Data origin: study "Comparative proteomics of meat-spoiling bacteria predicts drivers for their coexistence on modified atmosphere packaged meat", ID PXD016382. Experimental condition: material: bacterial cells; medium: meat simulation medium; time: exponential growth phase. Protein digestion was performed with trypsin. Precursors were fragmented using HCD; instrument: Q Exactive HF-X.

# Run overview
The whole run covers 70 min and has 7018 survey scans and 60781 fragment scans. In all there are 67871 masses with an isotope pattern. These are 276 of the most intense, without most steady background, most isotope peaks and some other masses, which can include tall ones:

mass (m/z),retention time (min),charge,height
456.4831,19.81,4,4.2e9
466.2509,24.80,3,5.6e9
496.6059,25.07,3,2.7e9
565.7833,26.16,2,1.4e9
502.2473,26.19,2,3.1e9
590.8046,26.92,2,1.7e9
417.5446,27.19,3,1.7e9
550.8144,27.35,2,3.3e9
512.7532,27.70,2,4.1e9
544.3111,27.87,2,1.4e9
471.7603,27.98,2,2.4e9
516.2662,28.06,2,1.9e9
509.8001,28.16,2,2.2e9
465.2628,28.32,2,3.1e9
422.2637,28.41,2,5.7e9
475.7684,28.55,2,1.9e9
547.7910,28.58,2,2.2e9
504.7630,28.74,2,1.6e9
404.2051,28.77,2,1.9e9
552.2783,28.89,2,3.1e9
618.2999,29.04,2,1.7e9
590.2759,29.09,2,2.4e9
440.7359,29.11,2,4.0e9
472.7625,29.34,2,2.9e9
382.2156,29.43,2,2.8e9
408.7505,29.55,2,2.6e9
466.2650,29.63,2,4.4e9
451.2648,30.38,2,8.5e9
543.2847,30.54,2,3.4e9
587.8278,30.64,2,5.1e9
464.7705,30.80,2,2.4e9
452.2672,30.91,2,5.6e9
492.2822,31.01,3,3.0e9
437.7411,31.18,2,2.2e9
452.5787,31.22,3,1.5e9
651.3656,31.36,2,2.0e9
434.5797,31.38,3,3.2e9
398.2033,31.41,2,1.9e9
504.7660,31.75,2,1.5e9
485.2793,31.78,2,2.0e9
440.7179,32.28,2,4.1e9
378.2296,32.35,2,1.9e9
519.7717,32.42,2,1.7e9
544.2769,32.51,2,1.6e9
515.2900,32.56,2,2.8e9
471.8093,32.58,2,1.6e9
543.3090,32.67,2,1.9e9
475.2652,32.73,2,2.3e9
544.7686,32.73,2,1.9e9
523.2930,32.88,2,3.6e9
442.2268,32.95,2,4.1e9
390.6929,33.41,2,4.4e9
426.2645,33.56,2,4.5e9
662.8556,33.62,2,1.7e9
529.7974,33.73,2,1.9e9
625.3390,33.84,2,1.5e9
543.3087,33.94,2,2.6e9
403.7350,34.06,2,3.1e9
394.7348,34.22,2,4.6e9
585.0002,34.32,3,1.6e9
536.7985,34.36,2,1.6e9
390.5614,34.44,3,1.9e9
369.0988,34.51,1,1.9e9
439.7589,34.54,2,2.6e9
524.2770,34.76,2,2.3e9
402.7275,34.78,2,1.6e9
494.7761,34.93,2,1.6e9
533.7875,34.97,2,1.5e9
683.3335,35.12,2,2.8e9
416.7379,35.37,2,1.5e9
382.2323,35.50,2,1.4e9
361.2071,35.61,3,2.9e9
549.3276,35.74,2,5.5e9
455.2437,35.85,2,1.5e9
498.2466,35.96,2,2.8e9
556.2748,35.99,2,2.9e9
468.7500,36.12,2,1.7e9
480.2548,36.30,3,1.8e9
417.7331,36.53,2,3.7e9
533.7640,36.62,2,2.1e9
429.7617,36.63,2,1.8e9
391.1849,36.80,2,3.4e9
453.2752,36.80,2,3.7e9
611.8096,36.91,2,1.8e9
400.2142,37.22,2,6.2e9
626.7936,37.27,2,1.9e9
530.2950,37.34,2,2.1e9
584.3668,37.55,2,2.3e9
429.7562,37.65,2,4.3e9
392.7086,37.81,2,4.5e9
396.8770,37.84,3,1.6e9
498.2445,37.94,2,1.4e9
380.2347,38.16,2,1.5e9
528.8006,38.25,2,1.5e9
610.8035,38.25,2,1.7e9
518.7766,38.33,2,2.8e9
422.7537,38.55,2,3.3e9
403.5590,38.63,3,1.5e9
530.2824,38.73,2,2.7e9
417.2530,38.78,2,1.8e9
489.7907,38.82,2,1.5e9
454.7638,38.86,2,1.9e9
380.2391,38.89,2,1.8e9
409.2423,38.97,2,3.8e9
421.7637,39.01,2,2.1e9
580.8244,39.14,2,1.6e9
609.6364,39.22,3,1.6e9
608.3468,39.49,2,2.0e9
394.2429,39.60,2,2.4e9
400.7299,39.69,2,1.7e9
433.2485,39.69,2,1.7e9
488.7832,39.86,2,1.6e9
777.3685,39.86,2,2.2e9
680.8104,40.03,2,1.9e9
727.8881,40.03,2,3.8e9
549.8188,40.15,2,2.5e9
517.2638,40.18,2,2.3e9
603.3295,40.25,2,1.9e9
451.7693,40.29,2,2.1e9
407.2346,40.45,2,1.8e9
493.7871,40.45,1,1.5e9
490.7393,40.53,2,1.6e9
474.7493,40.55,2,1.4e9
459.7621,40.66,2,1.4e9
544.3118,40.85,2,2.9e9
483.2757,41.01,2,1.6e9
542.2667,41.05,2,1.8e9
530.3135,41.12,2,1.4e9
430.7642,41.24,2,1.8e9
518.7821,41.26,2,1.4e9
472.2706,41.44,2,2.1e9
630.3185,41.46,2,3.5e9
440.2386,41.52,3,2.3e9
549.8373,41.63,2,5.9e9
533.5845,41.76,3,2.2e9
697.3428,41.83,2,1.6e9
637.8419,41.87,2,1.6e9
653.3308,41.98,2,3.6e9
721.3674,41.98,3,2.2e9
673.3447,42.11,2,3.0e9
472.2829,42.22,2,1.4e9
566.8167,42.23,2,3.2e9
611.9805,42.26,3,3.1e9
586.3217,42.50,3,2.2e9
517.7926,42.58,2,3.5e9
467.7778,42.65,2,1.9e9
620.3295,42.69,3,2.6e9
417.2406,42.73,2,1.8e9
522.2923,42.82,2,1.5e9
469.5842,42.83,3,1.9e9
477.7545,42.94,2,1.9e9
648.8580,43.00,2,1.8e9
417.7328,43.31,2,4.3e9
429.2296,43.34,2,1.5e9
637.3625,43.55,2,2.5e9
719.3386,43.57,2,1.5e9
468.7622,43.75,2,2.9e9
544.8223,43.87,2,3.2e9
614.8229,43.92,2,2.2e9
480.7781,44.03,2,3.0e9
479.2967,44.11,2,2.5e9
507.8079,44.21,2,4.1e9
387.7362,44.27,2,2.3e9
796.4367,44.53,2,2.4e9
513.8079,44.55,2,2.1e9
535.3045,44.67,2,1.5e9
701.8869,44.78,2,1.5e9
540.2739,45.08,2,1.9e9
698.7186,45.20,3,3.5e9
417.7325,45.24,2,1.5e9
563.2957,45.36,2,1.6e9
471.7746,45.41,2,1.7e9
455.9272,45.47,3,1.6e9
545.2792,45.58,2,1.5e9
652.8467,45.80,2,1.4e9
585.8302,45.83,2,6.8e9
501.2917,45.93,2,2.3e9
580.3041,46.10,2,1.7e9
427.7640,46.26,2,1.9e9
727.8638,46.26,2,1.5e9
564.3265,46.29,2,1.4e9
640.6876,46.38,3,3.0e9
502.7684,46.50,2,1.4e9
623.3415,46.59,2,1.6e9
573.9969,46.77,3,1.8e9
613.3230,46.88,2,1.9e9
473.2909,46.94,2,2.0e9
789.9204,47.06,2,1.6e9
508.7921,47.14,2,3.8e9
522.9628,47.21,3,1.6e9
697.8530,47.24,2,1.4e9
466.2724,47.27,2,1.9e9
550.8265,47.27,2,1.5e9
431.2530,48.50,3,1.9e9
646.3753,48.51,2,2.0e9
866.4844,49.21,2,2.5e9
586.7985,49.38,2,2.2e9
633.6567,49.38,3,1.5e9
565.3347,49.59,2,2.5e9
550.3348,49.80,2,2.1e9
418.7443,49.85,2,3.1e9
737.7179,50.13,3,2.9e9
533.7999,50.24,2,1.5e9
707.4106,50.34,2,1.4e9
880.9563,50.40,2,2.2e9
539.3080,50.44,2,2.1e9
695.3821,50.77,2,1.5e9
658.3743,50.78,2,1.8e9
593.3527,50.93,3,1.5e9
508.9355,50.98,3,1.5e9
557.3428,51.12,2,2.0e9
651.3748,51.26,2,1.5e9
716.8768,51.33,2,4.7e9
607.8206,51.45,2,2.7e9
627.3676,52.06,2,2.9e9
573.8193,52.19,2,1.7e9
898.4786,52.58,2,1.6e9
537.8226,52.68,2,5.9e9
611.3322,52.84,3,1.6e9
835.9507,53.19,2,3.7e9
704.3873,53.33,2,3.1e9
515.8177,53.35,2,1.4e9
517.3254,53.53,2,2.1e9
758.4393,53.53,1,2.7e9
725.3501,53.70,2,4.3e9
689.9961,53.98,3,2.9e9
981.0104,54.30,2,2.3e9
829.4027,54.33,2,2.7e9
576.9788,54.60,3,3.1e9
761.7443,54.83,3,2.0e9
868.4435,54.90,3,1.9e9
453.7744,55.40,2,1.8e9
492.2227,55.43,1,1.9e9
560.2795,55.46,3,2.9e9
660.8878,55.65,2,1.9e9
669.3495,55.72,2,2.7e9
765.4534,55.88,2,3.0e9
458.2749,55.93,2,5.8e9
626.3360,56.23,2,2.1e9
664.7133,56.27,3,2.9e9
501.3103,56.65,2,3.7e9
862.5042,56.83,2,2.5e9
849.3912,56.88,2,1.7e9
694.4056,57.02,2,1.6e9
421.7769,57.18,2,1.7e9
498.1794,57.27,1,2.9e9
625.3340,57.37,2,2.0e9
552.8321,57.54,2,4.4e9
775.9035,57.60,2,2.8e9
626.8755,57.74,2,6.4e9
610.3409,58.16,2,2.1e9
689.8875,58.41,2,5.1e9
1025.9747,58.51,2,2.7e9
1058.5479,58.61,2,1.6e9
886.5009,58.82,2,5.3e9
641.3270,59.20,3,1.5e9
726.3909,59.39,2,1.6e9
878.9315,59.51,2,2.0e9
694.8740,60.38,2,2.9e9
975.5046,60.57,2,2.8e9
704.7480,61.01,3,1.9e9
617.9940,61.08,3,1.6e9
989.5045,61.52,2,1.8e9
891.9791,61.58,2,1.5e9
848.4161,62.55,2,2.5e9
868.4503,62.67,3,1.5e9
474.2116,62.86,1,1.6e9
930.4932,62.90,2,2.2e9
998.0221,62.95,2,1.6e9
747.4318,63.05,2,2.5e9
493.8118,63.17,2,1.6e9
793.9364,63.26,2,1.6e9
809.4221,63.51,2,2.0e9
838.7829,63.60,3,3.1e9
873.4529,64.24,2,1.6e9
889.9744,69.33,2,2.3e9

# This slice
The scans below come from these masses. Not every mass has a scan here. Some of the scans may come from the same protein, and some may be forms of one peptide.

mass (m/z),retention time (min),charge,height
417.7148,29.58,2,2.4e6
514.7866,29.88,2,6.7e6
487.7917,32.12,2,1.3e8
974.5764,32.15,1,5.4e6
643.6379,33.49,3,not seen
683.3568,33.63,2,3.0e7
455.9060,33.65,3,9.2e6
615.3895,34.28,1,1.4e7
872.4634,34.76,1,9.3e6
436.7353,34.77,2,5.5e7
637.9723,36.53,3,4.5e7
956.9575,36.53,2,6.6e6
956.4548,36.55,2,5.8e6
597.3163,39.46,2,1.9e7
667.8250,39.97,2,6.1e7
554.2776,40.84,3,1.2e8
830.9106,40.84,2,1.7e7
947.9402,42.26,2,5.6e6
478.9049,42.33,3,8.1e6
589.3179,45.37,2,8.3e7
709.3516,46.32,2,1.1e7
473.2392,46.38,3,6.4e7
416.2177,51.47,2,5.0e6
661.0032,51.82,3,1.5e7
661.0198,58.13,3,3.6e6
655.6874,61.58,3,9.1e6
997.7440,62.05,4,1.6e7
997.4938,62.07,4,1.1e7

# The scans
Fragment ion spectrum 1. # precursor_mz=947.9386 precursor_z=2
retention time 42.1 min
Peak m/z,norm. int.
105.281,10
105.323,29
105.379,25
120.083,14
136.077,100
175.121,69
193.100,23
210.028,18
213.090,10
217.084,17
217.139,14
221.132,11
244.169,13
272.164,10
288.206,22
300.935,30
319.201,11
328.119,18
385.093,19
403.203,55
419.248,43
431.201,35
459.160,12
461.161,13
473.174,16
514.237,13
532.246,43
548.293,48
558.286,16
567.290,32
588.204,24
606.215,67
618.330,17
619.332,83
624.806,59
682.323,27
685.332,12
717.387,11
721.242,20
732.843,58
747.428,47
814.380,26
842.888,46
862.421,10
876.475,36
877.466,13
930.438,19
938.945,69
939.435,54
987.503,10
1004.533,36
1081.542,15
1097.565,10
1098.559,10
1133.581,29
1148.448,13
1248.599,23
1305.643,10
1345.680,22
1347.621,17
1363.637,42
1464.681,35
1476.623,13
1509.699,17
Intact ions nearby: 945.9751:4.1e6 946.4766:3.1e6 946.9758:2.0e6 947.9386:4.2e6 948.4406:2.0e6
Candidate sequences: {"(pyro)-QVGYTDDEQEKAEMIR": 0.99}
From: Glycoside hydrolase family 65 protein (KII88_08555, A0AB35G164)
Fragment matches: 175.121 is y1, 288.206 is y2, 419.248 is y3, 548.293 is y4, 619.332 is y5, 747.428 is y6, 876.475 is y7, 1004.533 is y8, 1133.581 is y9, 567.290 is y9(2+), 1248.599 is y10, 624.806 is y10(2+), 1363.637 is y11, 682.323 is y11(2+), 1464.681 is y12, 732.843 is y12(2+), 814.380 is y13(2+), 842.888 is y14(2+), 431.201 is b4, 532.246 is b5, 1148.448 is b10, 1476.623 is b13, 987.503 is y8-NH3, 558.286 is y9-H2O(2+), 193.100 is b2-H2O, 514.237 is b5-H2O, 403.203 is a4, 938.945 is precursor-H2O(2+), 939.435 is precursor-NH3(2+), 217.084 is internal-TD, 136.077 is imm Y

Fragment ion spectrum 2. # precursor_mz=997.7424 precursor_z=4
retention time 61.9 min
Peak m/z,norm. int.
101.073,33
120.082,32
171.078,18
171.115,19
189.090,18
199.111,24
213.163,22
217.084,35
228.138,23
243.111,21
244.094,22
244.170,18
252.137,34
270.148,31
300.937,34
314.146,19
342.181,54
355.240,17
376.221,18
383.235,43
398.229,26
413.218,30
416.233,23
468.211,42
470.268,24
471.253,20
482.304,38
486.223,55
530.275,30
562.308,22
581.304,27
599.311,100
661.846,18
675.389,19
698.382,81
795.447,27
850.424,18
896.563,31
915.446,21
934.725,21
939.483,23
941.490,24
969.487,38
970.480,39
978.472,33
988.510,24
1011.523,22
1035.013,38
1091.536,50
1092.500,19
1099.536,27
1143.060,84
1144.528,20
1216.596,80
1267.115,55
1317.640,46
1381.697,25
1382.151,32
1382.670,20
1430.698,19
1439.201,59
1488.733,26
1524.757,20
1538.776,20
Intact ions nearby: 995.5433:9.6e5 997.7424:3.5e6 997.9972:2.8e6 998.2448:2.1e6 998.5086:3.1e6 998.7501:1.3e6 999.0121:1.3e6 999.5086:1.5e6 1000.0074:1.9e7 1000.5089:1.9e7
Candidate sequences: {"TDPTALVQNAVDQTTFSEIQQNSHAYWHELWQTK at M+1": 0.98}
From: Glycoside hydrolase family 65 protein (KII88_08555, A0AB35G164)
Fragment matches: 376.221 is y3, 562.308 is y4, 675.389 is y5, 941.490 is y7, 471.253 is y7(2+), 850.424 is y13(2+), 978.472 is y15(2+), 1035.013 is y16(2+), 1099.536 is y17(2+), 1143.060 is y18(2+), 1216.596 is y19(2+), 1267.115 is y20(2+), 1317.640 is y21(2+), 1439.201 is y23(2+), 1488.733 is y24(2+), 217.084 is b2, 486.223 is b5, 599.311 is b6, 698.382 is b7, 1011.523 is b10, 1430.698 is b26(2+), 468.211 is b5-H2O, 581.304 is b6-H2O, 1538.776 is b15-NH3, 189.090 is a2, 171.115 is internal-AV, 199.111 is internal-PT, 213.163 is internal-LV, 228.138 is internal-VQ, 243.111 is internal-QN, 244.094 is internal-DQ, 252.137 is internal-PTA-H2O, 270.148 is internal-PTA, 342.181 is internal-VQN, 383.235 is internal-PTAL, 413.218 is internal-VQNA, 482.304 is internal-PTALV, 101.073 is imm Q, 120.082 is imm F

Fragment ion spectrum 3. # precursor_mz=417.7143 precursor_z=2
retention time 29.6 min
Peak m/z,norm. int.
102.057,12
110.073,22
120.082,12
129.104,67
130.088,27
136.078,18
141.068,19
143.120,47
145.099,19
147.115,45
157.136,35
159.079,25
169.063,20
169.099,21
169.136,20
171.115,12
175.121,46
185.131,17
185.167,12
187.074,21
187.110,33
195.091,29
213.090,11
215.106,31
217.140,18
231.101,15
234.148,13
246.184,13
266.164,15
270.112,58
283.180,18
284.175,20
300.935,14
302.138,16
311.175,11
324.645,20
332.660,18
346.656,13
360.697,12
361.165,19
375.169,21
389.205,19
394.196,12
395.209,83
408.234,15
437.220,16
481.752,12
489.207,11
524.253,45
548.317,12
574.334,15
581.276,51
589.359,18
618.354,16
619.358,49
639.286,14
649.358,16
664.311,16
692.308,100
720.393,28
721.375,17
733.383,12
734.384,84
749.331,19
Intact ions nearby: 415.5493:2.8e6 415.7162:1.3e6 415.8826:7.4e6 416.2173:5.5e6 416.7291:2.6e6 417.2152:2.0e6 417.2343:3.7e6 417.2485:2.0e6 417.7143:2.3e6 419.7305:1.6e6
Candidate sequences: {"GLT(-h2o)GEGYR": 0.90}
From: Glycoside hydrolase family 65 protein (KII88_08555, A0AB35G164)
Fragment matches: 175.121 is y1, 395.209 is y3, 524.253 is y4, 581.276 is y5, 664.311 is y6, 332.660 is y6(2+), 389.205 is y7(2+), 171.115 is b2, 311.175 is b4, 143.120 is a2, 283.180 is a4, 270.112 is internal-T(-h2o)GE, 102.057 is imm E, 136.078 is imm Y

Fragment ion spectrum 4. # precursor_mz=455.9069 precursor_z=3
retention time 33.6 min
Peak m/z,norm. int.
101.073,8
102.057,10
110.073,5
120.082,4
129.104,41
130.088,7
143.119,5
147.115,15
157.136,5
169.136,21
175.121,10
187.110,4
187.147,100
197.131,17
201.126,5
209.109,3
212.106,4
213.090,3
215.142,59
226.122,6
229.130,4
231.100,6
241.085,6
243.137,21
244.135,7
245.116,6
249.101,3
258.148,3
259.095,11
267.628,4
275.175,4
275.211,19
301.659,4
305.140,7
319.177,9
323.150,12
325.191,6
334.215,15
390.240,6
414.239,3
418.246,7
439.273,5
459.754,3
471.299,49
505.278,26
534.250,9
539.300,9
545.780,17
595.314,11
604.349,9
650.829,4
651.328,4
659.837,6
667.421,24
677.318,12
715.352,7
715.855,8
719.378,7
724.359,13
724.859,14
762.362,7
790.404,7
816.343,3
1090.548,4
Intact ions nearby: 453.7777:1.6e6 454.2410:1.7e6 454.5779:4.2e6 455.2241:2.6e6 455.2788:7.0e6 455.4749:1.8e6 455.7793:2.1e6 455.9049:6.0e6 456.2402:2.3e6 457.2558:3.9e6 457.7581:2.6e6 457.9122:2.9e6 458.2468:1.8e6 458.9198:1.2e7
Candidate sequences: {"HANPNLDVSVGSR": 0.99}
From: Glycoside hydrolase family 65 protein (KII88_08555, A0AB35G164)
Fragment matches: 175.121 is y1, 319.177 is y3, 418.246 is y4, 505.278 is y5, 604.349 is y6, 719.378 is y7, 209.109 is b2, 323.150 is b3, 534.250 is b5, 267.628 is b5(2+), 762.362 is b7, 244.135 is y5-H2O(2+), 305.140 is b3-H2O, 110.073 is imm H

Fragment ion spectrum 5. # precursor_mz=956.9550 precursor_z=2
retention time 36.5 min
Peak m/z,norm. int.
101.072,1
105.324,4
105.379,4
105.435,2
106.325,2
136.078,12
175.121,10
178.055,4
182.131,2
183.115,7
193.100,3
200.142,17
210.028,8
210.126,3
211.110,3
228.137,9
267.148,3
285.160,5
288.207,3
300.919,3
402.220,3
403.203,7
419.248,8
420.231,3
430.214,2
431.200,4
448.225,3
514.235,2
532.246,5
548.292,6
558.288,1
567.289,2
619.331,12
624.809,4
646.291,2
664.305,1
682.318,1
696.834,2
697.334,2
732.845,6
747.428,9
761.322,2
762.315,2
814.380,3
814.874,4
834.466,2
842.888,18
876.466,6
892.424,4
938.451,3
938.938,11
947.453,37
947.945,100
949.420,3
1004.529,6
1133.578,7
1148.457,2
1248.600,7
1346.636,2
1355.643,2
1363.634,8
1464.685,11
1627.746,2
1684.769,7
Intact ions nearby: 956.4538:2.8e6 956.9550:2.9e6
Candidate sequences: {"QVGYTDDEQEKAEMIR at M+1": 0.99}
From: Glycoside hydrolase family 65 protein (KII88_08555, A0AB35G164)
Fragment matches: 175.121 is y1, 288.207 is y2, 419.248 is y3, 548.292 is y4, 619.331 is y5, 747.428 is y6, 876.466 is y7, 1004.529 is y8, 1133.578 is y9, 567.289 is y9(2+), 1248.600 is y10, 624.809 is y10(2+), 1363.634 is y11, 682.318 is y11(2+), 1464.685 is y12, 732.845 is y12(2+), 1627.746 is y13, 814.380 is y13(2+), 1684.769 is y14, 842.888 is y14(2+), 892.424 is y15(2+), 228.137 is b2, 285.160 is b3, 448.225 is b4, 664.305 is b6, 402.220 is y3-NH3, 558.288 is y9-H2O(2+), 210.126 is b2-H2O, 211.110 is b2-NH3, 267.148 is b3-H2O, 430.214 is b4-H2O, 431.200 is b4-NH3, 532.246 is b5-NH3, 646.291 is b6-H2O, 761.322 is b7-H2O, 1148.457 is b10-NH3, 101.072 is a1, 200.142 is a2, 420.231 is a4, 947.453 is precursor-H2O(2+), 947.945 is precursor-NH3(2+), 136.078 is imm Y

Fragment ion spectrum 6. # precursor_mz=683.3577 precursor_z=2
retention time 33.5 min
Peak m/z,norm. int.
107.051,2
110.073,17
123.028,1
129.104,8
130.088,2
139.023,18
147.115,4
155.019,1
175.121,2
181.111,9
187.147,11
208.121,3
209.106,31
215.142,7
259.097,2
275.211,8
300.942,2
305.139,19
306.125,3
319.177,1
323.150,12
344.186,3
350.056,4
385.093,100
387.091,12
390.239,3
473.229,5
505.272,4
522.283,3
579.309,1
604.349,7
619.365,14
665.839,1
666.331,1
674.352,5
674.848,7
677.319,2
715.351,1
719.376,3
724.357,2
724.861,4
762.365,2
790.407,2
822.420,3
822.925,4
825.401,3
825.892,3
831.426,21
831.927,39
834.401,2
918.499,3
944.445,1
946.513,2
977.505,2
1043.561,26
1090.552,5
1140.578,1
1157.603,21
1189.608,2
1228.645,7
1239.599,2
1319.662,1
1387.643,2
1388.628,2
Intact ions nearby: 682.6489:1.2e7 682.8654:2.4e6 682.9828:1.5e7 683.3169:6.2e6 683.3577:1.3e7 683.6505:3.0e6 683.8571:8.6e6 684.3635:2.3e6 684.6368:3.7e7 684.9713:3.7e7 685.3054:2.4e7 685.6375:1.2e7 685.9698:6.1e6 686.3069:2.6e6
Same neutral mass as scan 4, at another charge and at about the same time. Recurring here: that scan's b2, b3, b7, y1, y3, y6 and y7.
Candidate sequences: {"HANPNLDVSVGSR": 0.99}
From: Glycoside hydrolase family 65 protein (KII88_08555, A0AB35G164)
Fragment matches: 175.121 is y1, 319.177 is y3, 604.349 is y6, 719.376 is y7, 946.513 is y9, 1043.561 is y10, 522.283 is y10(2+), 1157.603 is y11, 579.309 is y11(2+), 1228.645 is y12, 209.106 is b2, 323.150 is b3, 762.365 is b7, 1140.578 is y11-NH3, 305.139 is b3-H2O, 306.125 is b3-NH3, 181.111 is a2, 674.352 is precursor-H2O(2+), 674.848 is precursor-NH3(2+), 110.073 is imm H

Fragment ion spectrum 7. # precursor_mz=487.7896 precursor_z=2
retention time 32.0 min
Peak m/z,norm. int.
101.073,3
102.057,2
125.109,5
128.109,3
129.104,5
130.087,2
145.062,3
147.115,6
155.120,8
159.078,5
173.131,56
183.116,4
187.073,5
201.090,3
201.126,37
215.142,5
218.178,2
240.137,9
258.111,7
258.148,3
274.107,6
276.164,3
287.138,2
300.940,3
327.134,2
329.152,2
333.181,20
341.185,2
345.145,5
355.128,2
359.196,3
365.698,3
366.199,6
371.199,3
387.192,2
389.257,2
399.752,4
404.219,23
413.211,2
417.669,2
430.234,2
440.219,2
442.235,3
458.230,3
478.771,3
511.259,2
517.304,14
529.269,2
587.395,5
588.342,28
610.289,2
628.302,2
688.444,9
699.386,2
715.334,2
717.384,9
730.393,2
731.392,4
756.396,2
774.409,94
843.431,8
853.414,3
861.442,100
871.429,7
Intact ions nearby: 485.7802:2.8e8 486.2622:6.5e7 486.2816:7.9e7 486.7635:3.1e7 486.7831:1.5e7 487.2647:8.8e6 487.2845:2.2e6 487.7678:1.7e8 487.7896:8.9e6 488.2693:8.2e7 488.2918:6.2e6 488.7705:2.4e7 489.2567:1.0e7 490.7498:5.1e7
Candidate sequences: {"TGQTVVITR": 0.90}
From: Glycoside hydrolase family 65 protein (KII88_08555, A0AB35G164)
Fragment matches: 389.257 is y3, 587.395 is y5, 688.444 is y6, 159.078 is b2, 287.138 is b3, 399.752 is y7-H2O(2+), 101.073 is imm Q

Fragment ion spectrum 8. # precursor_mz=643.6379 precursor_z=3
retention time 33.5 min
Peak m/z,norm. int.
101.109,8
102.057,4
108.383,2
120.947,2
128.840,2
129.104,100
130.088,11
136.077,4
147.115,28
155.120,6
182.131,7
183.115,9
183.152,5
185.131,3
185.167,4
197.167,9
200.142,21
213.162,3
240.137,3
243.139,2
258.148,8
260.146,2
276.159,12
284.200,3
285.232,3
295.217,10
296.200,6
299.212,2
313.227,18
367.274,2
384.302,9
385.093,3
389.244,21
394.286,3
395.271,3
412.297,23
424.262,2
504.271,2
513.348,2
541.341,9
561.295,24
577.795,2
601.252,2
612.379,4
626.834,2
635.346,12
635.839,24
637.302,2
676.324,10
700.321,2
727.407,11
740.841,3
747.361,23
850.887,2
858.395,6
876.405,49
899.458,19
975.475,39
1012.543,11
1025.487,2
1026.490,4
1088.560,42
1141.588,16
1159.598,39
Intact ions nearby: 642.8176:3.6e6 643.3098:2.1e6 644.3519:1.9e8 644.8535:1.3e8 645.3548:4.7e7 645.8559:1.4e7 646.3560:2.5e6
Candidate sequences: {"QVGYTDDEQEKAEM(ox)IR at M+1": 0.35}
From: Glycoside hydrolase family 65 protein (KII88_08555, A0AB35G164), if the peptide is right
Fragment matches: 740.841 is y12(2+), 850.887 is y14(2+), 200.142 is a2, 637.302 is precursor-H2O(3+), 136.077 is imm Y

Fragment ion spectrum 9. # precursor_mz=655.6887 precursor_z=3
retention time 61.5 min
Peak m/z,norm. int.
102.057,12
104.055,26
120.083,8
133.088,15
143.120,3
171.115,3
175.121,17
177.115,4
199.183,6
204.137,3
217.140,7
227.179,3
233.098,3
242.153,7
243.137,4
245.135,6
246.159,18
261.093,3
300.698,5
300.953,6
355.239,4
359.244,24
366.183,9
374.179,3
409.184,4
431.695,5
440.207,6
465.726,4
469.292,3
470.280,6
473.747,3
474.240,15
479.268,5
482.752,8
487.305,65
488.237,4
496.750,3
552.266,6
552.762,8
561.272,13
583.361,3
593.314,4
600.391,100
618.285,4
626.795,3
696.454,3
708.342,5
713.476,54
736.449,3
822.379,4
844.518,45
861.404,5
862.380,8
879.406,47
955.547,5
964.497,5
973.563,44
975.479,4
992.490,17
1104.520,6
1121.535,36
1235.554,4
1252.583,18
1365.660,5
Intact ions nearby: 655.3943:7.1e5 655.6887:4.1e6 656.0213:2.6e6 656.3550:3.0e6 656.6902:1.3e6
Candidate sequences: {"LDHLNDNGLEMLIQIAR": 0.99}
From: Glycoside hydrolase family 65 protein (KII88_08555, A0AB35G164)
Fragment matches: 175.121 is y1, 246.159 is y2, 359.244 is y3, 487.305 is y4, 600.391 is y5, 300.698 is y5(2+), 713.476 is y6, 844.518 is y7, 973.563 is y8, 366.183 is b3, 479.268 is b4, 593.314 is b5, 708.342 is b6, 822.379 is b7, 879.406 is b8, 440.207 is b8(2+), 992.490 is b9, 496.750 is b9(2+), 1121.535 is b10, 561.272 is b10(2+), 1252.583 is b11, 626.795 is b11(2+), 1365.660 is b12, 469.292 is y4-H2O, 470.280 is y4-NH3, 583.361 is y5-NH3, 696.454 is y6-NH3, 955.547 is y8-H2O, 861.404 is b8-H2O, 862.380 is b8-NH3, 431.695 is b8-NH3(2+), 488.237 is b9-NH3(2+), 1104.520 is b10-NH3, 552.266 is b10-H2O(2+), 552.762 is b10-NH3(2+), 1235.554 is b11-NH3, 618.285 is b11-NH3(2+), 964.497 is a9, 143.120 is internal-GL-CO, 171.115 is internal-GL, 199.183 is internal-LI-CO, 217.140 is internal-ML-CO, 227.179 is internal-LI, 233.098 is internal-EM-CO, 242.153 is internal-IQ, 243.137 is internal-LE, 245.135 is internal-ML, 261.093 is internal-EM, 355.239 is internal-LIQ, 374.179 is internal-LEM, 102.057 is imm E, 104.055 is imm M

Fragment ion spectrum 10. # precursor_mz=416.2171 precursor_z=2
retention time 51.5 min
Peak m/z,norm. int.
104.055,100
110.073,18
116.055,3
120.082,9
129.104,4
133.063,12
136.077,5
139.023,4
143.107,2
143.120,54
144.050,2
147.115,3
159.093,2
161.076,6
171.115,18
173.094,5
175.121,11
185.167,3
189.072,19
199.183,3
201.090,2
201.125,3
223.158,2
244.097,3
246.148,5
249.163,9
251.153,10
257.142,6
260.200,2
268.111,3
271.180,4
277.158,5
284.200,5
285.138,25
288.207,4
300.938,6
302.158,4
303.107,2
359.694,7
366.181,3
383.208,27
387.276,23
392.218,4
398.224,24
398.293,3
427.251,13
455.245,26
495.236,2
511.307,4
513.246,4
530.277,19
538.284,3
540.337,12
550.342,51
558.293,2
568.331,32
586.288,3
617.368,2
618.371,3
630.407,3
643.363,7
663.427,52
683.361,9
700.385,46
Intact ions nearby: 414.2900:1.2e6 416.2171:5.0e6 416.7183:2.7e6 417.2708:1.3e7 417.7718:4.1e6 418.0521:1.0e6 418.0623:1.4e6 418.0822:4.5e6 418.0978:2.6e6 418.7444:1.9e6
Candidate sequences: {"MGIFHLN": 0.99}
From: Glycoside hydrolase family 65 protein (KII88_08555, A0AB35G164)
Fragment matches: 133.063 is y1, 246.148 is y2, 383.208 is y3, 530.277 is y4, 643.363 is y5, 700.385 is y6, 189.072 is b2, 302.158 is b3, 586.288 is b5, 366.181 is y3-NH3, 513.246 is y4-NH3, 683.361 is y6-NH3, 161.076 is a2, 558.293 is a5, 398.224 is internal-IFH, 455.245 is internal-GIFH, 511.307 is internal-IFHL, 104.055 is imm M, 110.073 is imm H, 120.082 is imm F

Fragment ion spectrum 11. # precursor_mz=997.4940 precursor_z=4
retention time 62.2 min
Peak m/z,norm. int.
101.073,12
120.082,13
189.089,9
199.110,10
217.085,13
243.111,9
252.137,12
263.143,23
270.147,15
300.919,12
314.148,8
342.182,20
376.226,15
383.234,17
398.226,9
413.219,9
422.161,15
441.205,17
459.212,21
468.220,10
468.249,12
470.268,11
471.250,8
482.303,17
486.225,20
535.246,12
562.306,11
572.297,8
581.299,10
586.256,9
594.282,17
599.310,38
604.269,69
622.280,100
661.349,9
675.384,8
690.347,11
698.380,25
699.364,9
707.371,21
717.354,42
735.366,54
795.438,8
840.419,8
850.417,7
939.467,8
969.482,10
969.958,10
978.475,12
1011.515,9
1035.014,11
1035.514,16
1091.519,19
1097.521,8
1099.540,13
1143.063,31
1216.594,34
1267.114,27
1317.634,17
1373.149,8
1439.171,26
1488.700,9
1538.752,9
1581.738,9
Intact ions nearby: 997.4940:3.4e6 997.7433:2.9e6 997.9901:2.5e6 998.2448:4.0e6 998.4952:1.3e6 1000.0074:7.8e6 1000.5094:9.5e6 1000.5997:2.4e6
Candidate sequences: {"TDPTALVQNAVDQTTFSEIQQNSHAYWHELWQTK": 0.99}
From: Glycoside hydrolase family 65 protein (KII88_08555, A0AB35G164)
Fragment matches: 376.226 is y3, 562.306 is y4, 675.384 is y5, 471.250 is y7(2+), 850.417 is y13(2+), 978.475 is y15(2+), 1035.014 is y16(2+), 690.347 is y16(3+), 1099.540 is y17(2+), 1143.063 is y18(2+), 1216.594 is y19(2+), 1267.114 is y20(2+), 1317.634 is y21(2+), 1439.171 is y23(2+), 1488.700 is y24(2+), 217.085 is b2, 486.225 is b5, 599.310 is b6, 698.380 is b7, 1011.515 is b10, 969.482 is y15-H2O(2+), 969.958 is y15-NH3(2+), 1373.149 is y22-NH3(2+), 468.220 is b5-H2O, 581.299 is b6-H2O, 1538.752 is b15-NH3, 189.089 is a2, 252.137 is internal-PTA-H2O, 270.147 is internal-PTA, 314.148 is internal-QNA, 342.182 is internal-VQN, 383.234 is internal-PTAL, 413.219 is internal-VQNA, 482.303 is internal-PTALV, 101.073 is imm Q, 120.082 is imm F, 1035.514 is y16(2+) 13C

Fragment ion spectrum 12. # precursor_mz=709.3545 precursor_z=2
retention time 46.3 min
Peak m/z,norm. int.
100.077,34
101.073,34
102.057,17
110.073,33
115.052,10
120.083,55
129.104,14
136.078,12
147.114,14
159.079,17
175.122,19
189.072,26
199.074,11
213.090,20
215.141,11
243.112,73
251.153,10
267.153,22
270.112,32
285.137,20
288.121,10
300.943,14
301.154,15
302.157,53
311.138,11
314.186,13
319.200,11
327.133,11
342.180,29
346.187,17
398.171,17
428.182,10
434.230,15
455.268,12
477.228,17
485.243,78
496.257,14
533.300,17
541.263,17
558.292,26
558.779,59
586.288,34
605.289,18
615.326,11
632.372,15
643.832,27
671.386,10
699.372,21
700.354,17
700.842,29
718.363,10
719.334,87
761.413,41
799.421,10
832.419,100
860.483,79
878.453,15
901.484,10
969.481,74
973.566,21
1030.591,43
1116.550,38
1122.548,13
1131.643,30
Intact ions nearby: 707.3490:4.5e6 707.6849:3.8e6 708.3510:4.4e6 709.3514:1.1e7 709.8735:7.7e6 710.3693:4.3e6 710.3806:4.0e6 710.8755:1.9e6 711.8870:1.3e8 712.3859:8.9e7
Compared with scan 10, this peptide measures about 586.27 Da heavier. Shared peaks include that scan's b2, b3 and b5. Moved by the same mass: that scan's y1 to 719.334 (y6 here), y2 to 832.419 (y7 here), y3 to 969.481 (y8 here), y4 to 1116.550 (y9 here).
Candidate sequences: {"MGIFHLNQMGNR": 0.99}
From: Glycoside hydrolase family 65 protein (KII88_08555, A0AB35G164)
Fragment matches: 175.122 is y1, 346.187 is y3, 477.228 is y4, 605.289 is y5, 719.334 is y6, 832.419 is y7, 969.481 is y8, 485.243 is y8(2+), 1116.550 is y9, 558.779 is y9(2+), 615.326 is y10(2+), 643.832 is y11(2+), 189.072 is b2, 302.157 is b3, 586.288 is b5, 699.372 is b6, 558.292 is a5, 700.354 is precursor-H2O(2+), 700.842 is precursor-NH3(2+), 243.112 is internal-NQ, 251.153 is internal-HL, 285.137 is internal-FH, 101.073 is imm Q, 110.073 is imm H, 120.083 is imm F
Looks chimeric with: ASETGIVEVVDTAK (2+), giving 147.114 is y1, 159.079 is b2, 288.121 is b3, 319.200 is y3, 434.230 is y4, 533.300 is y5, 632.372 is y6, 761.413 is y7, 860.483 is y8, 973.566 is y9, 1030.591 is y10, 1131.643 is y11

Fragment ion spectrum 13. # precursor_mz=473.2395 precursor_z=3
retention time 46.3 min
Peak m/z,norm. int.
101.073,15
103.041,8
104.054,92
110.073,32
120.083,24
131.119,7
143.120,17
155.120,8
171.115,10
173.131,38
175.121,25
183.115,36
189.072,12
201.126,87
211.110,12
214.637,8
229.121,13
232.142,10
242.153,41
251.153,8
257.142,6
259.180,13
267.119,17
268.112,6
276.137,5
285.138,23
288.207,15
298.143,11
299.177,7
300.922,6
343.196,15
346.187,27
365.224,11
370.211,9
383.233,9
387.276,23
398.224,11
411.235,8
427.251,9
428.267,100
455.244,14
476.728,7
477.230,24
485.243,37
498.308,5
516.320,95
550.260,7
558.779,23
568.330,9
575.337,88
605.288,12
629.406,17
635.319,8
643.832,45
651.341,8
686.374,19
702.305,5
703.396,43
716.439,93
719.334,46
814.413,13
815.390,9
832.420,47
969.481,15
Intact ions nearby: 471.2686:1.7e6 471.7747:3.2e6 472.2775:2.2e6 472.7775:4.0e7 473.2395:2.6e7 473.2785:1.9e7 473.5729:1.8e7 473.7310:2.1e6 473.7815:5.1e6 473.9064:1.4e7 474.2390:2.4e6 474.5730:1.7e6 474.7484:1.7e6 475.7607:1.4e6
The same neutral mass as scan 12, in a different charge state and at about the same time. The peaks in common include scan 12's y4, y5, y6, y7, y8, y8(2+), y9(2+) and y11(2+).
Candidate sequences: {"MGIFHLNQMGNR": 0.99}
From: Glycoside hydrolase family 65 protein (KII88_08555, A0AB35G164)
Fragment matches: 175.121 is y1, 346.187 is y3, 477.230 is y4, 605.288 is y5, 719.334 is y6, 832.420 is y7, 969.481 is y8, 485.243 is y8(2+), 558.779 is y9(2+), 643.832 is y11(2+), 189.072 is b2, 702.305 is y6-NH3, 815.390 is y7-NH3, 476.728 is y8-NH3(2+), 550.260 is y9-NH3(2+), 635.319 is y11-NH3(2+), 398.224 is internal-IFH, 455.244 is internal-GIFH, 101.073 is imm Q, 104.054 is imm M, 110.073 is imm H, 120.083 is imm F

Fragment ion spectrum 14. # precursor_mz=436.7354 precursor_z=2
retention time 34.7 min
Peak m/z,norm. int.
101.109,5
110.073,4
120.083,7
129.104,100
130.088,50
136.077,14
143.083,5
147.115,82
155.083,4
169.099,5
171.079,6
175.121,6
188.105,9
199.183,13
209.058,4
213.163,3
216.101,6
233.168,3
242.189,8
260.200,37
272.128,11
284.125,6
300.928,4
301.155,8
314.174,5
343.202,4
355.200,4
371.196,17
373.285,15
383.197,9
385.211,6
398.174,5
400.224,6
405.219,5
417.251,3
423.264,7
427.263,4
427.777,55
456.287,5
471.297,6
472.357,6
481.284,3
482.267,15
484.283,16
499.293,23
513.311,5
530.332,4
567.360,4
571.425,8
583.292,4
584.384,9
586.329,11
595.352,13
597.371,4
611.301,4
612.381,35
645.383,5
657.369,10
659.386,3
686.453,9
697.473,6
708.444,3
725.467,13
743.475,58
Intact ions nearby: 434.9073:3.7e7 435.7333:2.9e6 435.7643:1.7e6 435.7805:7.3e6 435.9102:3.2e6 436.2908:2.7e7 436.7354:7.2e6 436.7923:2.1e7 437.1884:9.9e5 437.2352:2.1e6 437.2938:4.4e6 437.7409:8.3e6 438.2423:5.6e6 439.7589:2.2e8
Candidate sequences: {"NTAYYLK": 0.95}
From: Glycoside hydrolase family 65 protein (KII88_08555, A0AB35G164)
Fragment matches: 147.115 is y1, 260.200 is y2, 423.264 is y3, 586.329 is y4, 657.369 is y5, 216.101 is b2, 129.104 is y1-H2O, 130.088 is y1-NH3, 242.189 is y2-H2O, 371.196 is y6-NH3(2+), 188.105 is a2, 398.174 is internal-AYY, 101.109 is imm K, 136.077 is imm Y

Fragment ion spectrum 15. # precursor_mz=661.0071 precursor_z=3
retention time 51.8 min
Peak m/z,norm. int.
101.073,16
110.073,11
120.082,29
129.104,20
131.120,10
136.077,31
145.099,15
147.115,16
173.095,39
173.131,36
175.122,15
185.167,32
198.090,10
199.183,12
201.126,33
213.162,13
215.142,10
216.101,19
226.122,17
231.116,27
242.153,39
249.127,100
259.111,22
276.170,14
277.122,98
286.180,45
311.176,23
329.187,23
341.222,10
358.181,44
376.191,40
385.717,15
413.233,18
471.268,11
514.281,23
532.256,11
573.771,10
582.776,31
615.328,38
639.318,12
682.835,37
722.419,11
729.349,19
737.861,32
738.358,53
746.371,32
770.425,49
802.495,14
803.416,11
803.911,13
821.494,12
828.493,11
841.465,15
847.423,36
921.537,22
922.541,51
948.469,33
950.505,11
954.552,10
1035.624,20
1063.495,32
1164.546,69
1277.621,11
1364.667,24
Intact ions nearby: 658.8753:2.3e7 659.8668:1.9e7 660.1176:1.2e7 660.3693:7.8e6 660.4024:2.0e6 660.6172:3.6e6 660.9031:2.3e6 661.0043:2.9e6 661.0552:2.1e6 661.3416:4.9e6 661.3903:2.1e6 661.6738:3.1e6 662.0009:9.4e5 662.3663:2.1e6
Candidate sequences: {"EFVIQSITDTTMTTHTR": 0.90}
From: Glycoside hydrolase family 65 protein (KII88_08555, A0AB35G164)
Fragment matches: 175.122 is y1, 276.170 is y2, 413.233 is y3, 514.281 is y4, 615.328 is y5, 746.371 is y6, 847.423 is y7, 948.469 is y8, 1063.495 is y9, 532.256 is y9(2+), 1164.546 is y10, 582.776 is y10(2+), 1277.621 is y11, 639.318 is y11(2+), 1364.667 is y12, 682.835 is y12(2+), 803.416 is y14(2+), 277.122 is b2, 376.191 is b3, 729.349 is y6-NH3, 573.771 is y10-H2O(2+), 737.861 is y13-H2O(2+), 738.358 is y13-NH3(2+), 259.111 is b2-H2O, 358.181 is b3-H2O, 471.268 is b4-H2O, 249.127 is a2, 173.131 is internal-SI-CO, 185.167 is internal-VI-CO, 198.090 is internal-QS-H2O, 201.126 is internal-SI, 213.162 is internal-VI, 215.142 is internal-IT, 216.101 is internal-QS, 242.153 is internal-IQ, 311.176 is internal-IQS-H2O, 329.187 is internal-IQS, 341.222 is internal-VIQ, 101.073 is imm Q, 110.073 is imm H, 120.082 is imm F, 803.911 is y14(2+) 13C

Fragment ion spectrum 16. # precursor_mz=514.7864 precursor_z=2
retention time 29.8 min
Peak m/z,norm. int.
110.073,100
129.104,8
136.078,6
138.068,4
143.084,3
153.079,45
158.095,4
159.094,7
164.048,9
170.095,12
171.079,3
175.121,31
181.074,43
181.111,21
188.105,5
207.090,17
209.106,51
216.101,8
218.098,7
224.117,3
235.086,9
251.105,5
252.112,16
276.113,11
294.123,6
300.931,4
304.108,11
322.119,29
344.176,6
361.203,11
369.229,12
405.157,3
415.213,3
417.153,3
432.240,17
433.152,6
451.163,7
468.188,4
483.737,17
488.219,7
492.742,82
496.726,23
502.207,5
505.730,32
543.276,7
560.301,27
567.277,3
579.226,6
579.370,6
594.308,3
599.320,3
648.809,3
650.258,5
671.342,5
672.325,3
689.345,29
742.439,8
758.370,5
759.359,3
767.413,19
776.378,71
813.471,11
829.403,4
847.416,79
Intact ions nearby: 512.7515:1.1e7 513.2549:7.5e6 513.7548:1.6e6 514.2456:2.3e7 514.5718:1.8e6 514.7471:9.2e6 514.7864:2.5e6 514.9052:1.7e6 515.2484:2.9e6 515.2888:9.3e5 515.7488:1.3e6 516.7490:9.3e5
Compared with scan 14, this peptide measures about 156.10 Da heavier. The peaks in common include scan 14's b2. Shifted by that mass: that scan's y3 to 579.370 (y4 here), y4 to 742.439 (y5 here), y5 to 813.471 (y6 here).
Candidate sequences: {"NTAYYLKR": 0.90}
From: Glycoside hydrolase family 65 protein (KII88_08555, A0AB35G164)
Fragment matches: 175.121 is y1, 579.370 is y4, 742.439 is y5, 813.471 is y6, 216.101 is b2, 158.095 is y1-NH3, 188.105 is a2, 136.078 is imm Y

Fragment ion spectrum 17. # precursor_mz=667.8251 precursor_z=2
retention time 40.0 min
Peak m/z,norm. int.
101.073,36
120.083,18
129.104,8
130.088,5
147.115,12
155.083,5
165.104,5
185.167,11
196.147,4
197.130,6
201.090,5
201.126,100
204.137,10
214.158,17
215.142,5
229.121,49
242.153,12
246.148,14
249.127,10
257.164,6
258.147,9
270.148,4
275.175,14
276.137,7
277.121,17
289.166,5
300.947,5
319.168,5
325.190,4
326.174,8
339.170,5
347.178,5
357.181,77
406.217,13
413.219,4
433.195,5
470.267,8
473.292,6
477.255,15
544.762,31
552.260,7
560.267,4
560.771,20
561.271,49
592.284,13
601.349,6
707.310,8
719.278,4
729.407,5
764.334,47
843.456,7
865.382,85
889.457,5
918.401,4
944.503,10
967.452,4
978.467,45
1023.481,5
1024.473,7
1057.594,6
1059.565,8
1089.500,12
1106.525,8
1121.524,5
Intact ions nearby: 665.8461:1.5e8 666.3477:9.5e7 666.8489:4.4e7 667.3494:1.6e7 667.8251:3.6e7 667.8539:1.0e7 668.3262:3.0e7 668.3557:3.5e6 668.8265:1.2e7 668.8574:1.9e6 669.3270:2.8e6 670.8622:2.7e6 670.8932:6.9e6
Candidate sequences: {"DIQITGDDAMQK": 0.99}
From: Glycoside hydrolase family 65 protein (KII88_08555, A0AB35G164)
Fragment matches: 147.115 is y1, 275.175 is y2, 406.217 is y3, 477.255 is y4, 592.284 is y5, 707.310 is y6, 764.334 is y7, 865.382 is y8, 433.195 is y8(2+), 978.467 is y9, 1106.525 is y10, 229.121 is b2, 357.181 is b3, 470.267 is b4, 129.104 is y1-H2O, 130.088 is y1-NH3, 257.164 is y2-H2O, 258.147 is y2-NH3, 1089.500 is y10-NH3, 544.762 is y10-H2O(2+), 339.170 is b3-H2O, 201.126 is a2, 197.130 is internal-IT-H2O, 214.158 is internal-IQ-CO, 215.142 is internal-IT, 242.153 is internal-IQ, 101.073 is imm Q

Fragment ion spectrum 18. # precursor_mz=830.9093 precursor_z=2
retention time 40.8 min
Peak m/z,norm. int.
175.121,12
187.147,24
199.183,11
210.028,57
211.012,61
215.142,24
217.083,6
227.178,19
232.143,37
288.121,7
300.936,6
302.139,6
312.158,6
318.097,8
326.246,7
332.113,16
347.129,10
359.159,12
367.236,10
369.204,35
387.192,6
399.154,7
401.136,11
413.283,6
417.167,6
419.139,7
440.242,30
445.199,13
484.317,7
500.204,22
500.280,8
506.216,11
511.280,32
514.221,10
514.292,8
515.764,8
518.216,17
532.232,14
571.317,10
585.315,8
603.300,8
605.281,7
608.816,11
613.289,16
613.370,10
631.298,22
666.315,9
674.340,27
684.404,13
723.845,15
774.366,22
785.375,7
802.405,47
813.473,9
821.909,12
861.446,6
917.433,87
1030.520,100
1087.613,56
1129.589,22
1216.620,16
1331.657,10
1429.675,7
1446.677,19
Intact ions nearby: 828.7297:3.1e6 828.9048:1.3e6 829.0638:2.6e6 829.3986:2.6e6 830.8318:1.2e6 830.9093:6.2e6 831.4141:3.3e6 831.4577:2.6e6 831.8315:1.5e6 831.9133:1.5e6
Candidate sequences: {"ITDDSVIDQYAAHGR": 0.99}
From: Glycoside hydrolase family 65 protein (KII88_08555, A0AB35G164)
Fragment matches: 175.121 is y1, 232.143 is y2, 369.204 is y3, 440.242 is y4, 511.280 is y5, 674.340 is y6, 802.405 is y7, 917.433 is y8, 1030.520 is y9, 515.764 is y9(2+), 1129.589 is y10, 1216.620 is y11, 608.816 is y11(2+), 1331.657 is y12, 1446.677 is y13, 723.845 is y13(2+), 774.366 is y14(2+), 215.142 is b2, 445.199 is b4, 532.232 is b5, 631.298 is b6, 1429.675 is b13, 785.375 is y7-NH3, 312.158 is b3-H2O, 514.221 is b5-H2O, 613.289 is b6-H2O, 187.147 is a2, 821.909 is precursor-H2O(2+), 217.083 is internal-TD, 302.139 is internal-DSV, 318.097 is internal-DDS, 332.113 is internal-TDD, 417.167 is internal-DDSV

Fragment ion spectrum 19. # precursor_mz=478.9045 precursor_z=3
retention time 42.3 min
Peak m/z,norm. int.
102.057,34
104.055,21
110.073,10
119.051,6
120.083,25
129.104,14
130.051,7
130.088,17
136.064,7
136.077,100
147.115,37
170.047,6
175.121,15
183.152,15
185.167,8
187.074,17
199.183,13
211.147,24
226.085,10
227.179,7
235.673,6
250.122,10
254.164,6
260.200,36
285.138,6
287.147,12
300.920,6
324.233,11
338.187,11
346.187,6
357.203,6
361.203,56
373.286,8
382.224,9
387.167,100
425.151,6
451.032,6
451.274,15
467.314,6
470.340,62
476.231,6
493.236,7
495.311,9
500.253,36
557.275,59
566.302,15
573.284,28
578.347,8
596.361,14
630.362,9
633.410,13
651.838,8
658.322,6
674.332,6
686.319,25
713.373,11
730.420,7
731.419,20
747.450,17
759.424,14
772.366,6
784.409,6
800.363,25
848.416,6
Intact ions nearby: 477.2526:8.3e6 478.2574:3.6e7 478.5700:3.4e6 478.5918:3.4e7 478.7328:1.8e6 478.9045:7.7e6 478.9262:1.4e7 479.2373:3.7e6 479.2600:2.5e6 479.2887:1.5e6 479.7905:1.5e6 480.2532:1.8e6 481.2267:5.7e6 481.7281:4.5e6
Candidate sequences: {"MGIFHLNQM(ox)GNR at M+1": 0.30}
From: Glycoside hydrolase family 65 protein (KII88_08555, A0AB35G164), if the peptide is right
Fragment matches: 175.121 is y1, 346.187 is y3, 848.416 is y7, 493.236 is y8(2+), 784.409 is y7-CH4SO, 104.055 is imm M, 110.073 is imm H, 120.083 is imm F

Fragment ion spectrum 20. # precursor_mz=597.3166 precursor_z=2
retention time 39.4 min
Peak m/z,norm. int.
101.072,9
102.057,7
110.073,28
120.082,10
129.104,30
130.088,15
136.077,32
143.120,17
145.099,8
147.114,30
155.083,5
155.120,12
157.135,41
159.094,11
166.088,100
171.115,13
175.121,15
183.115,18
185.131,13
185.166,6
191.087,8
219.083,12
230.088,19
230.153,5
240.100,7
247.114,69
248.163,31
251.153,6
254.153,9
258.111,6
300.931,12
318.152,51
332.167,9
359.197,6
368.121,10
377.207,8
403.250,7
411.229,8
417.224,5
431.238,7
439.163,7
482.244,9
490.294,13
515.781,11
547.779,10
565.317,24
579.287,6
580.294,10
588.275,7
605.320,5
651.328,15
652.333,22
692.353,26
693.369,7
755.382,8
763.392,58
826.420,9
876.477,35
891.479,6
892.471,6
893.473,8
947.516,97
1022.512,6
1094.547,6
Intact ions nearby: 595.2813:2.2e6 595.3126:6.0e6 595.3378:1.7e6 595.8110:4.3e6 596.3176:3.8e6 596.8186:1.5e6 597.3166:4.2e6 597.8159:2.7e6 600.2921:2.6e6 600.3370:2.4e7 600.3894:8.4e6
Candidate sequences: {"VM(ox)ALASDLETK": 0.99}
From: Glycoside hydrolase family 65 protein (KII88_08555, A0AB35G164)
Fragment matches: 147.114 is y1, 248.163 is y2, 377.207 is y3, 490.294 is y4, 605.320 is y5, 692.353 is y6, 763.392 is y7, 876.477 is y8, 947.516 is y9, 1094.547 is y10, 547.779 is y10(2+), 247.114 is b2, 318.152 is b3, 431.238 is b4, 129.104 is y1-H2O, 130.088 is y1-NH3, 230.153 is y2-H2O, 359.197 is y3-H2O, 515.781 is y10-CH4SO(2+), 183.115 is b2-CH4SO, 254.153 is b3-CH4SO, 565.317 is precursor-CH4SO(2+), 157.135 is internal-AL-CO, 185.131 is internal-AL, 191.087 is internal-M(ox)A-CO, 219.083 is internal-M(ox)A, 332.167 is internal-M(ox)AL, 102.057 is imm E
Looks chimeric with: GLEQIAYNQR (2+), giving 171.115 is b2, 175.121 is y1, 417.224 is y3, 580.294 is y4, 651.328 is y5, 892.471 is y7

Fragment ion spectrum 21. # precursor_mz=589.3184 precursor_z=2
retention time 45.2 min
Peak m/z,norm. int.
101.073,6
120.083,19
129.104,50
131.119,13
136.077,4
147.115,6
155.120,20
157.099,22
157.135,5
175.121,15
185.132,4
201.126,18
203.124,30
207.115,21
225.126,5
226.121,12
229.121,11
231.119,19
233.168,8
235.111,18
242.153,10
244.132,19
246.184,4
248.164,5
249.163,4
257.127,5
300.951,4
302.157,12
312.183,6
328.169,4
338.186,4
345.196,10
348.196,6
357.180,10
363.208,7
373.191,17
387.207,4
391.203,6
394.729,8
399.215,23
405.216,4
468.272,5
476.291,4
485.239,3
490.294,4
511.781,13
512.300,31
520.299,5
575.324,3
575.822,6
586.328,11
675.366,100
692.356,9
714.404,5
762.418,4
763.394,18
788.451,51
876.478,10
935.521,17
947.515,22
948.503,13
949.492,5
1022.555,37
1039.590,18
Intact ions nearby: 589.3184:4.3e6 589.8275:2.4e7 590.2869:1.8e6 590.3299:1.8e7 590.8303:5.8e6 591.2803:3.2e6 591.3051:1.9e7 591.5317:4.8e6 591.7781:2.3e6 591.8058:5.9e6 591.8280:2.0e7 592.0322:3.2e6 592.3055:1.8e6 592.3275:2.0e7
Against scan 20, this peptide measures about 16.00 Da lighter. Shared peaks include that scan's y1, y2, y4, y6, y7, y8 and y9. Shifted by that mass: that scan's b2 to 231.119, b3 to 302.157.
Candidate sequences: {"VMALASDLETK": 0.99}
From: Glycoside hydrolase family 65 protein (KII88_08555, A0AB35G164)
Fragment matches: 147.115 is y1, 248.164 is y2, 490.294 is y4, 692.356 is y6, 763.394 is y7, 876.478 is y8, 947.515 is y9, 231.119 is b2, 302.157 is b3, 129.104 is y1-H2O, 373.191 is y7-H2O(2+), 468.272 is b5-H2O, 203.124 is a2
Looks chimeric with: GVSFIYISHR (2+), giving 157.099 is b2, 175.121 is y1, 244.132 is b3, 312.183 is y2, 391.203 is b4, 399.215 is y3, 512.300 is y4, 675.366 is y5, 788.451 is y6, 935.521 is y7, 1022.555 is y8

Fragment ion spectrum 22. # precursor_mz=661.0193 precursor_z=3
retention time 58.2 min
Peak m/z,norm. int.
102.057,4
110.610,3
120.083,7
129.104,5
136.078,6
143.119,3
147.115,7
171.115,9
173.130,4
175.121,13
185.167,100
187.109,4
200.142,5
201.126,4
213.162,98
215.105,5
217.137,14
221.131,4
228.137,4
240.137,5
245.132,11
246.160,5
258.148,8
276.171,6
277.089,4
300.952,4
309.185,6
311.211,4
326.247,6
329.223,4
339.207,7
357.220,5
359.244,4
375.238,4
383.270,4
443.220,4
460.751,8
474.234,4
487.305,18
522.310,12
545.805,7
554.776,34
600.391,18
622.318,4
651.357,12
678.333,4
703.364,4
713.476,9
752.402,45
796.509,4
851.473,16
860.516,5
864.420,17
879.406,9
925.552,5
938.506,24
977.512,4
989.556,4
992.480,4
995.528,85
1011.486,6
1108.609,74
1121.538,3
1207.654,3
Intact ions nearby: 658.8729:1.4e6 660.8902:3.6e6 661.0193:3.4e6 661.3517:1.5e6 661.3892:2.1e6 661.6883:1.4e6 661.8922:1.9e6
Compared with scan 9, this peptide measures about 15.99 Da heavier. The peaks in common include scan 9's b8, b10, y1, y2, y3, y4, y5 and y6. Shifted by that mass: scan 9's y7 to 860.516, y8 to 989.556.
Candidate sequences: {"LDHLNDNGLEM(ox)LIQIAR": 0.90}
From: Glycoside hydrolase family 65 protein (KII88_08555, A0AB35G164)
Fragment matches: 175.121 is y1, 246.160 is y2, 359.244 is y3, 487.305 is y4, 600.391 is y5, 713.476 is y6, 860.516 is y7, 989.556 is y8, 240.137 is b4(2+), 879.406 is b8, 1121.538 is b10, 796.509 is y7-CH4SO, 201.126 is a2, 102.057 is imm E
Looks chimeric with: LVIGSVTEFVTR (2+), giving 213.162 is b2, 276.171 is y2, 326.247 is b3, 375.238 is y3, 383.270 is b4, 522.310 is y4, 651.357 is y5, 752.402 is y6, 851.473 is y7, 938.506 is y8, 995.528 is y9, 1108.609 is y10

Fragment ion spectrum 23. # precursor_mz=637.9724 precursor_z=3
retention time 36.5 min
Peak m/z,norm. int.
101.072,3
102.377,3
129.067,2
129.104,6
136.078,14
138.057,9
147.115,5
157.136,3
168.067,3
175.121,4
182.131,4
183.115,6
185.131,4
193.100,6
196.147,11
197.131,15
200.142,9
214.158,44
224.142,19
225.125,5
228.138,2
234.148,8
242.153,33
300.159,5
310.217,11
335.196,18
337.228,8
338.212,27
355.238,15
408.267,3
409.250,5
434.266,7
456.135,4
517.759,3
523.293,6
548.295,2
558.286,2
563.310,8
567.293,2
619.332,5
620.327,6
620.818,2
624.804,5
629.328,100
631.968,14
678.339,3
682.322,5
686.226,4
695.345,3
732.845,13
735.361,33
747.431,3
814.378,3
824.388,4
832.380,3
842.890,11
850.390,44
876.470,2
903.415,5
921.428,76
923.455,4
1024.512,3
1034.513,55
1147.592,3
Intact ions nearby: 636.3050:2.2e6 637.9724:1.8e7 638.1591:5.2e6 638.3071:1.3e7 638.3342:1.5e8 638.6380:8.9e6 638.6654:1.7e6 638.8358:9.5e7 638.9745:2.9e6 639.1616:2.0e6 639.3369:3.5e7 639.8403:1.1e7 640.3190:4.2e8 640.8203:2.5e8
Compared with scan 1, the neutral mass is about 17.03 Da heavier. Recurring here: that scan's y6, y7, y9(2+), y10(2+), y11(2+), y12(2+), y13(2+) and y14(2+).
Candidate sequences: {"QVGYTDDEQEKAEMIR": 0.90}
From: Glycoside hydrolase family 65 protein (KII88_08555, A0AB35G164)
Fragment matches: 175.121 is y1, 548.295 is y4, 619.332 is y5, 747.431 is y6, 876.470 is y7, 567.293 is y9(2+), 624.804 is y10(2+), 682.322 is y11(2+), 732.845 is y12(2+), 814.378 is y13(2+), 842.890 is y14(2+), 228.138 is b2, 558.286 is y9-H2O(2+), 101.072 is a1, 200.142 is a2, 631.968 is precursor-H2O(3+), 136.078 is imm Y
Looks chimeric with: QLIADGDEVTSK (2+), giving 147.115 is y1, 234.148 is y2, 242.153 is b2, 335.196 is y3, 355.238 is b3, 434.266 is y4, 563.310 is y5, 678.339 is y6, 735.361 is y7, 850.390 is y8, 921.428 is y9, 1034.513 is y10

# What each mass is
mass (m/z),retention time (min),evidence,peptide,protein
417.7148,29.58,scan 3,GLT(-h2o)GEGYR,Glycoside hydrolase family 65 protein (A0AB35G164)
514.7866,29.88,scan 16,NTAYYLKR,Glycoside hydrolase family 65 protein (A0AB35G164)
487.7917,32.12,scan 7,TGQTVVITR,Glycoside hydrolase family 65 protein (A0AB35G164)
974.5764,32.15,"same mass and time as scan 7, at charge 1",TGQTVVITR,Glycoside hydrolase family 65 protein (A0AB35G164)
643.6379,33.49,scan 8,QVGYTDDEQEKAEM(ox)IR at M+1 (only a guess),"Glycoside hydrolase family 65 protein (A0AB35G164), if the peptide is right"
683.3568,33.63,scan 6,HANPNLDVSVGSR,Glycoside hydrolase family 65 protein (A0AB35G164)
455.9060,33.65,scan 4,HANPNLDVSVGSR,Glycoside hydrolase family 65 protein (A0AB35G164)
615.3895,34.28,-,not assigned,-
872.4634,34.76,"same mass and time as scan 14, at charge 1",NTAYYLK,Glycoside hydrolase family 65 protein (A0AB35G164)
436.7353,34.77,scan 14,NTAYYLK,Glycoside hydrolase family 65 protein (A0AB35G164)
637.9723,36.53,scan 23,QVGYTDDEQEKAEMIR,Glycoside hydrolase family 65 protein (A0AB35G164)
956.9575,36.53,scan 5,QVGYTDDEQEKAEMIR at M+1,Glycoside hydrolase family 65 protein (A0AB35G164)
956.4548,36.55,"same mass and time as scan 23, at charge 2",QVGYTDDEQEKAEMIR,Glycoside hydrolase family 65 protein (A0AB35G164)
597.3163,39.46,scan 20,VM(ox)ALASDLETK,Glycoside hydrolase family 65 protein (A0AB35G164)
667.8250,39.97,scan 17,DIQITGDDAMQK,Glycoside hydrolase family 65 protein (A0AB35G164)
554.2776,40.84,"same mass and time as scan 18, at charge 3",ITDDSVIDQYAAHGR,Glycoside hydrolase family 65 protein (A0AB35G164)
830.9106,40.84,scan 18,ITDDSVIDQYAAHGR,Glycoside hydrolase family 65 protein (A0AB35G164)
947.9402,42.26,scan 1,(pyro)-QVGYTDDEQEKAEMIR,Glycoside hydrolase family 65 protein (A0AB35G164)
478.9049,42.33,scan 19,MGIFHLNQM(ox)GNR at M+1 (only a guess),"Glycoside hydrolase family 65 protein (A0AB35G164), if the peptide is right"
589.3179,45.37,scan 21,VMALASDLETK,Glycoside hydrolase family 65 protein (A0AB35G164)
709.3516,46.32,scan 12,MGIFHLNQMGNR,Glycoside hydrolase family 65 protein (A0AB35G164)
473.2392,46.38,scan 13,MGIFHLNQMGNR,Glycoside hydrolase family 65 protein (A0AB35G164)
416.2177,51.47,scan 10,MGIFHLN,Glycoside hydrolase family 65 protein (A0AB35G164)
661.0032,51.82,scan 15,EFVIQSITDTTMTTHTR,Glycoside hydrolase family 65 protein (A0AB35G164)
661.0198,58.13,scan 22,LDHLNDNGLEM(ox)LIQIAR,Glycoside hydrolase family 65 protein (A0AB35G164)
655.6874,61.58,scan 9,LDHLNDNGLEMLIQIAR,Glycoside hydrolase family 65 protein (A0AB35G164)
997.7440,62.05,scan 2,TDPTALVQNAVDQTTFSEIQQNSHAYWHELWQTK at M+1,Glycoside hydrolase family 65 protein (A0AB35G164)
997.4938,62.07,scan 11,TDPTALVQNAVDQTTFSEIQQNSHAYWHELWQTK,Glycoside hydrolase family 65 protein (A0AB35G164)

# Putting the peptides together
- Scans 1, 2, 3, 4, 5, 6, 7, 9, 10, 11, 12, 13, 14, 15, 16, 17, 18, 20, 21, 22 and 23: 14 peptides of Glycoside hydrolase family 65 protein (KII88_08555, A0AB35G164). These scans cover residues 185-201, 225-305, 309-341, 444-460, 530-545 and 638-645 of its 790 residues. Scans 8 and 19 may belong here too.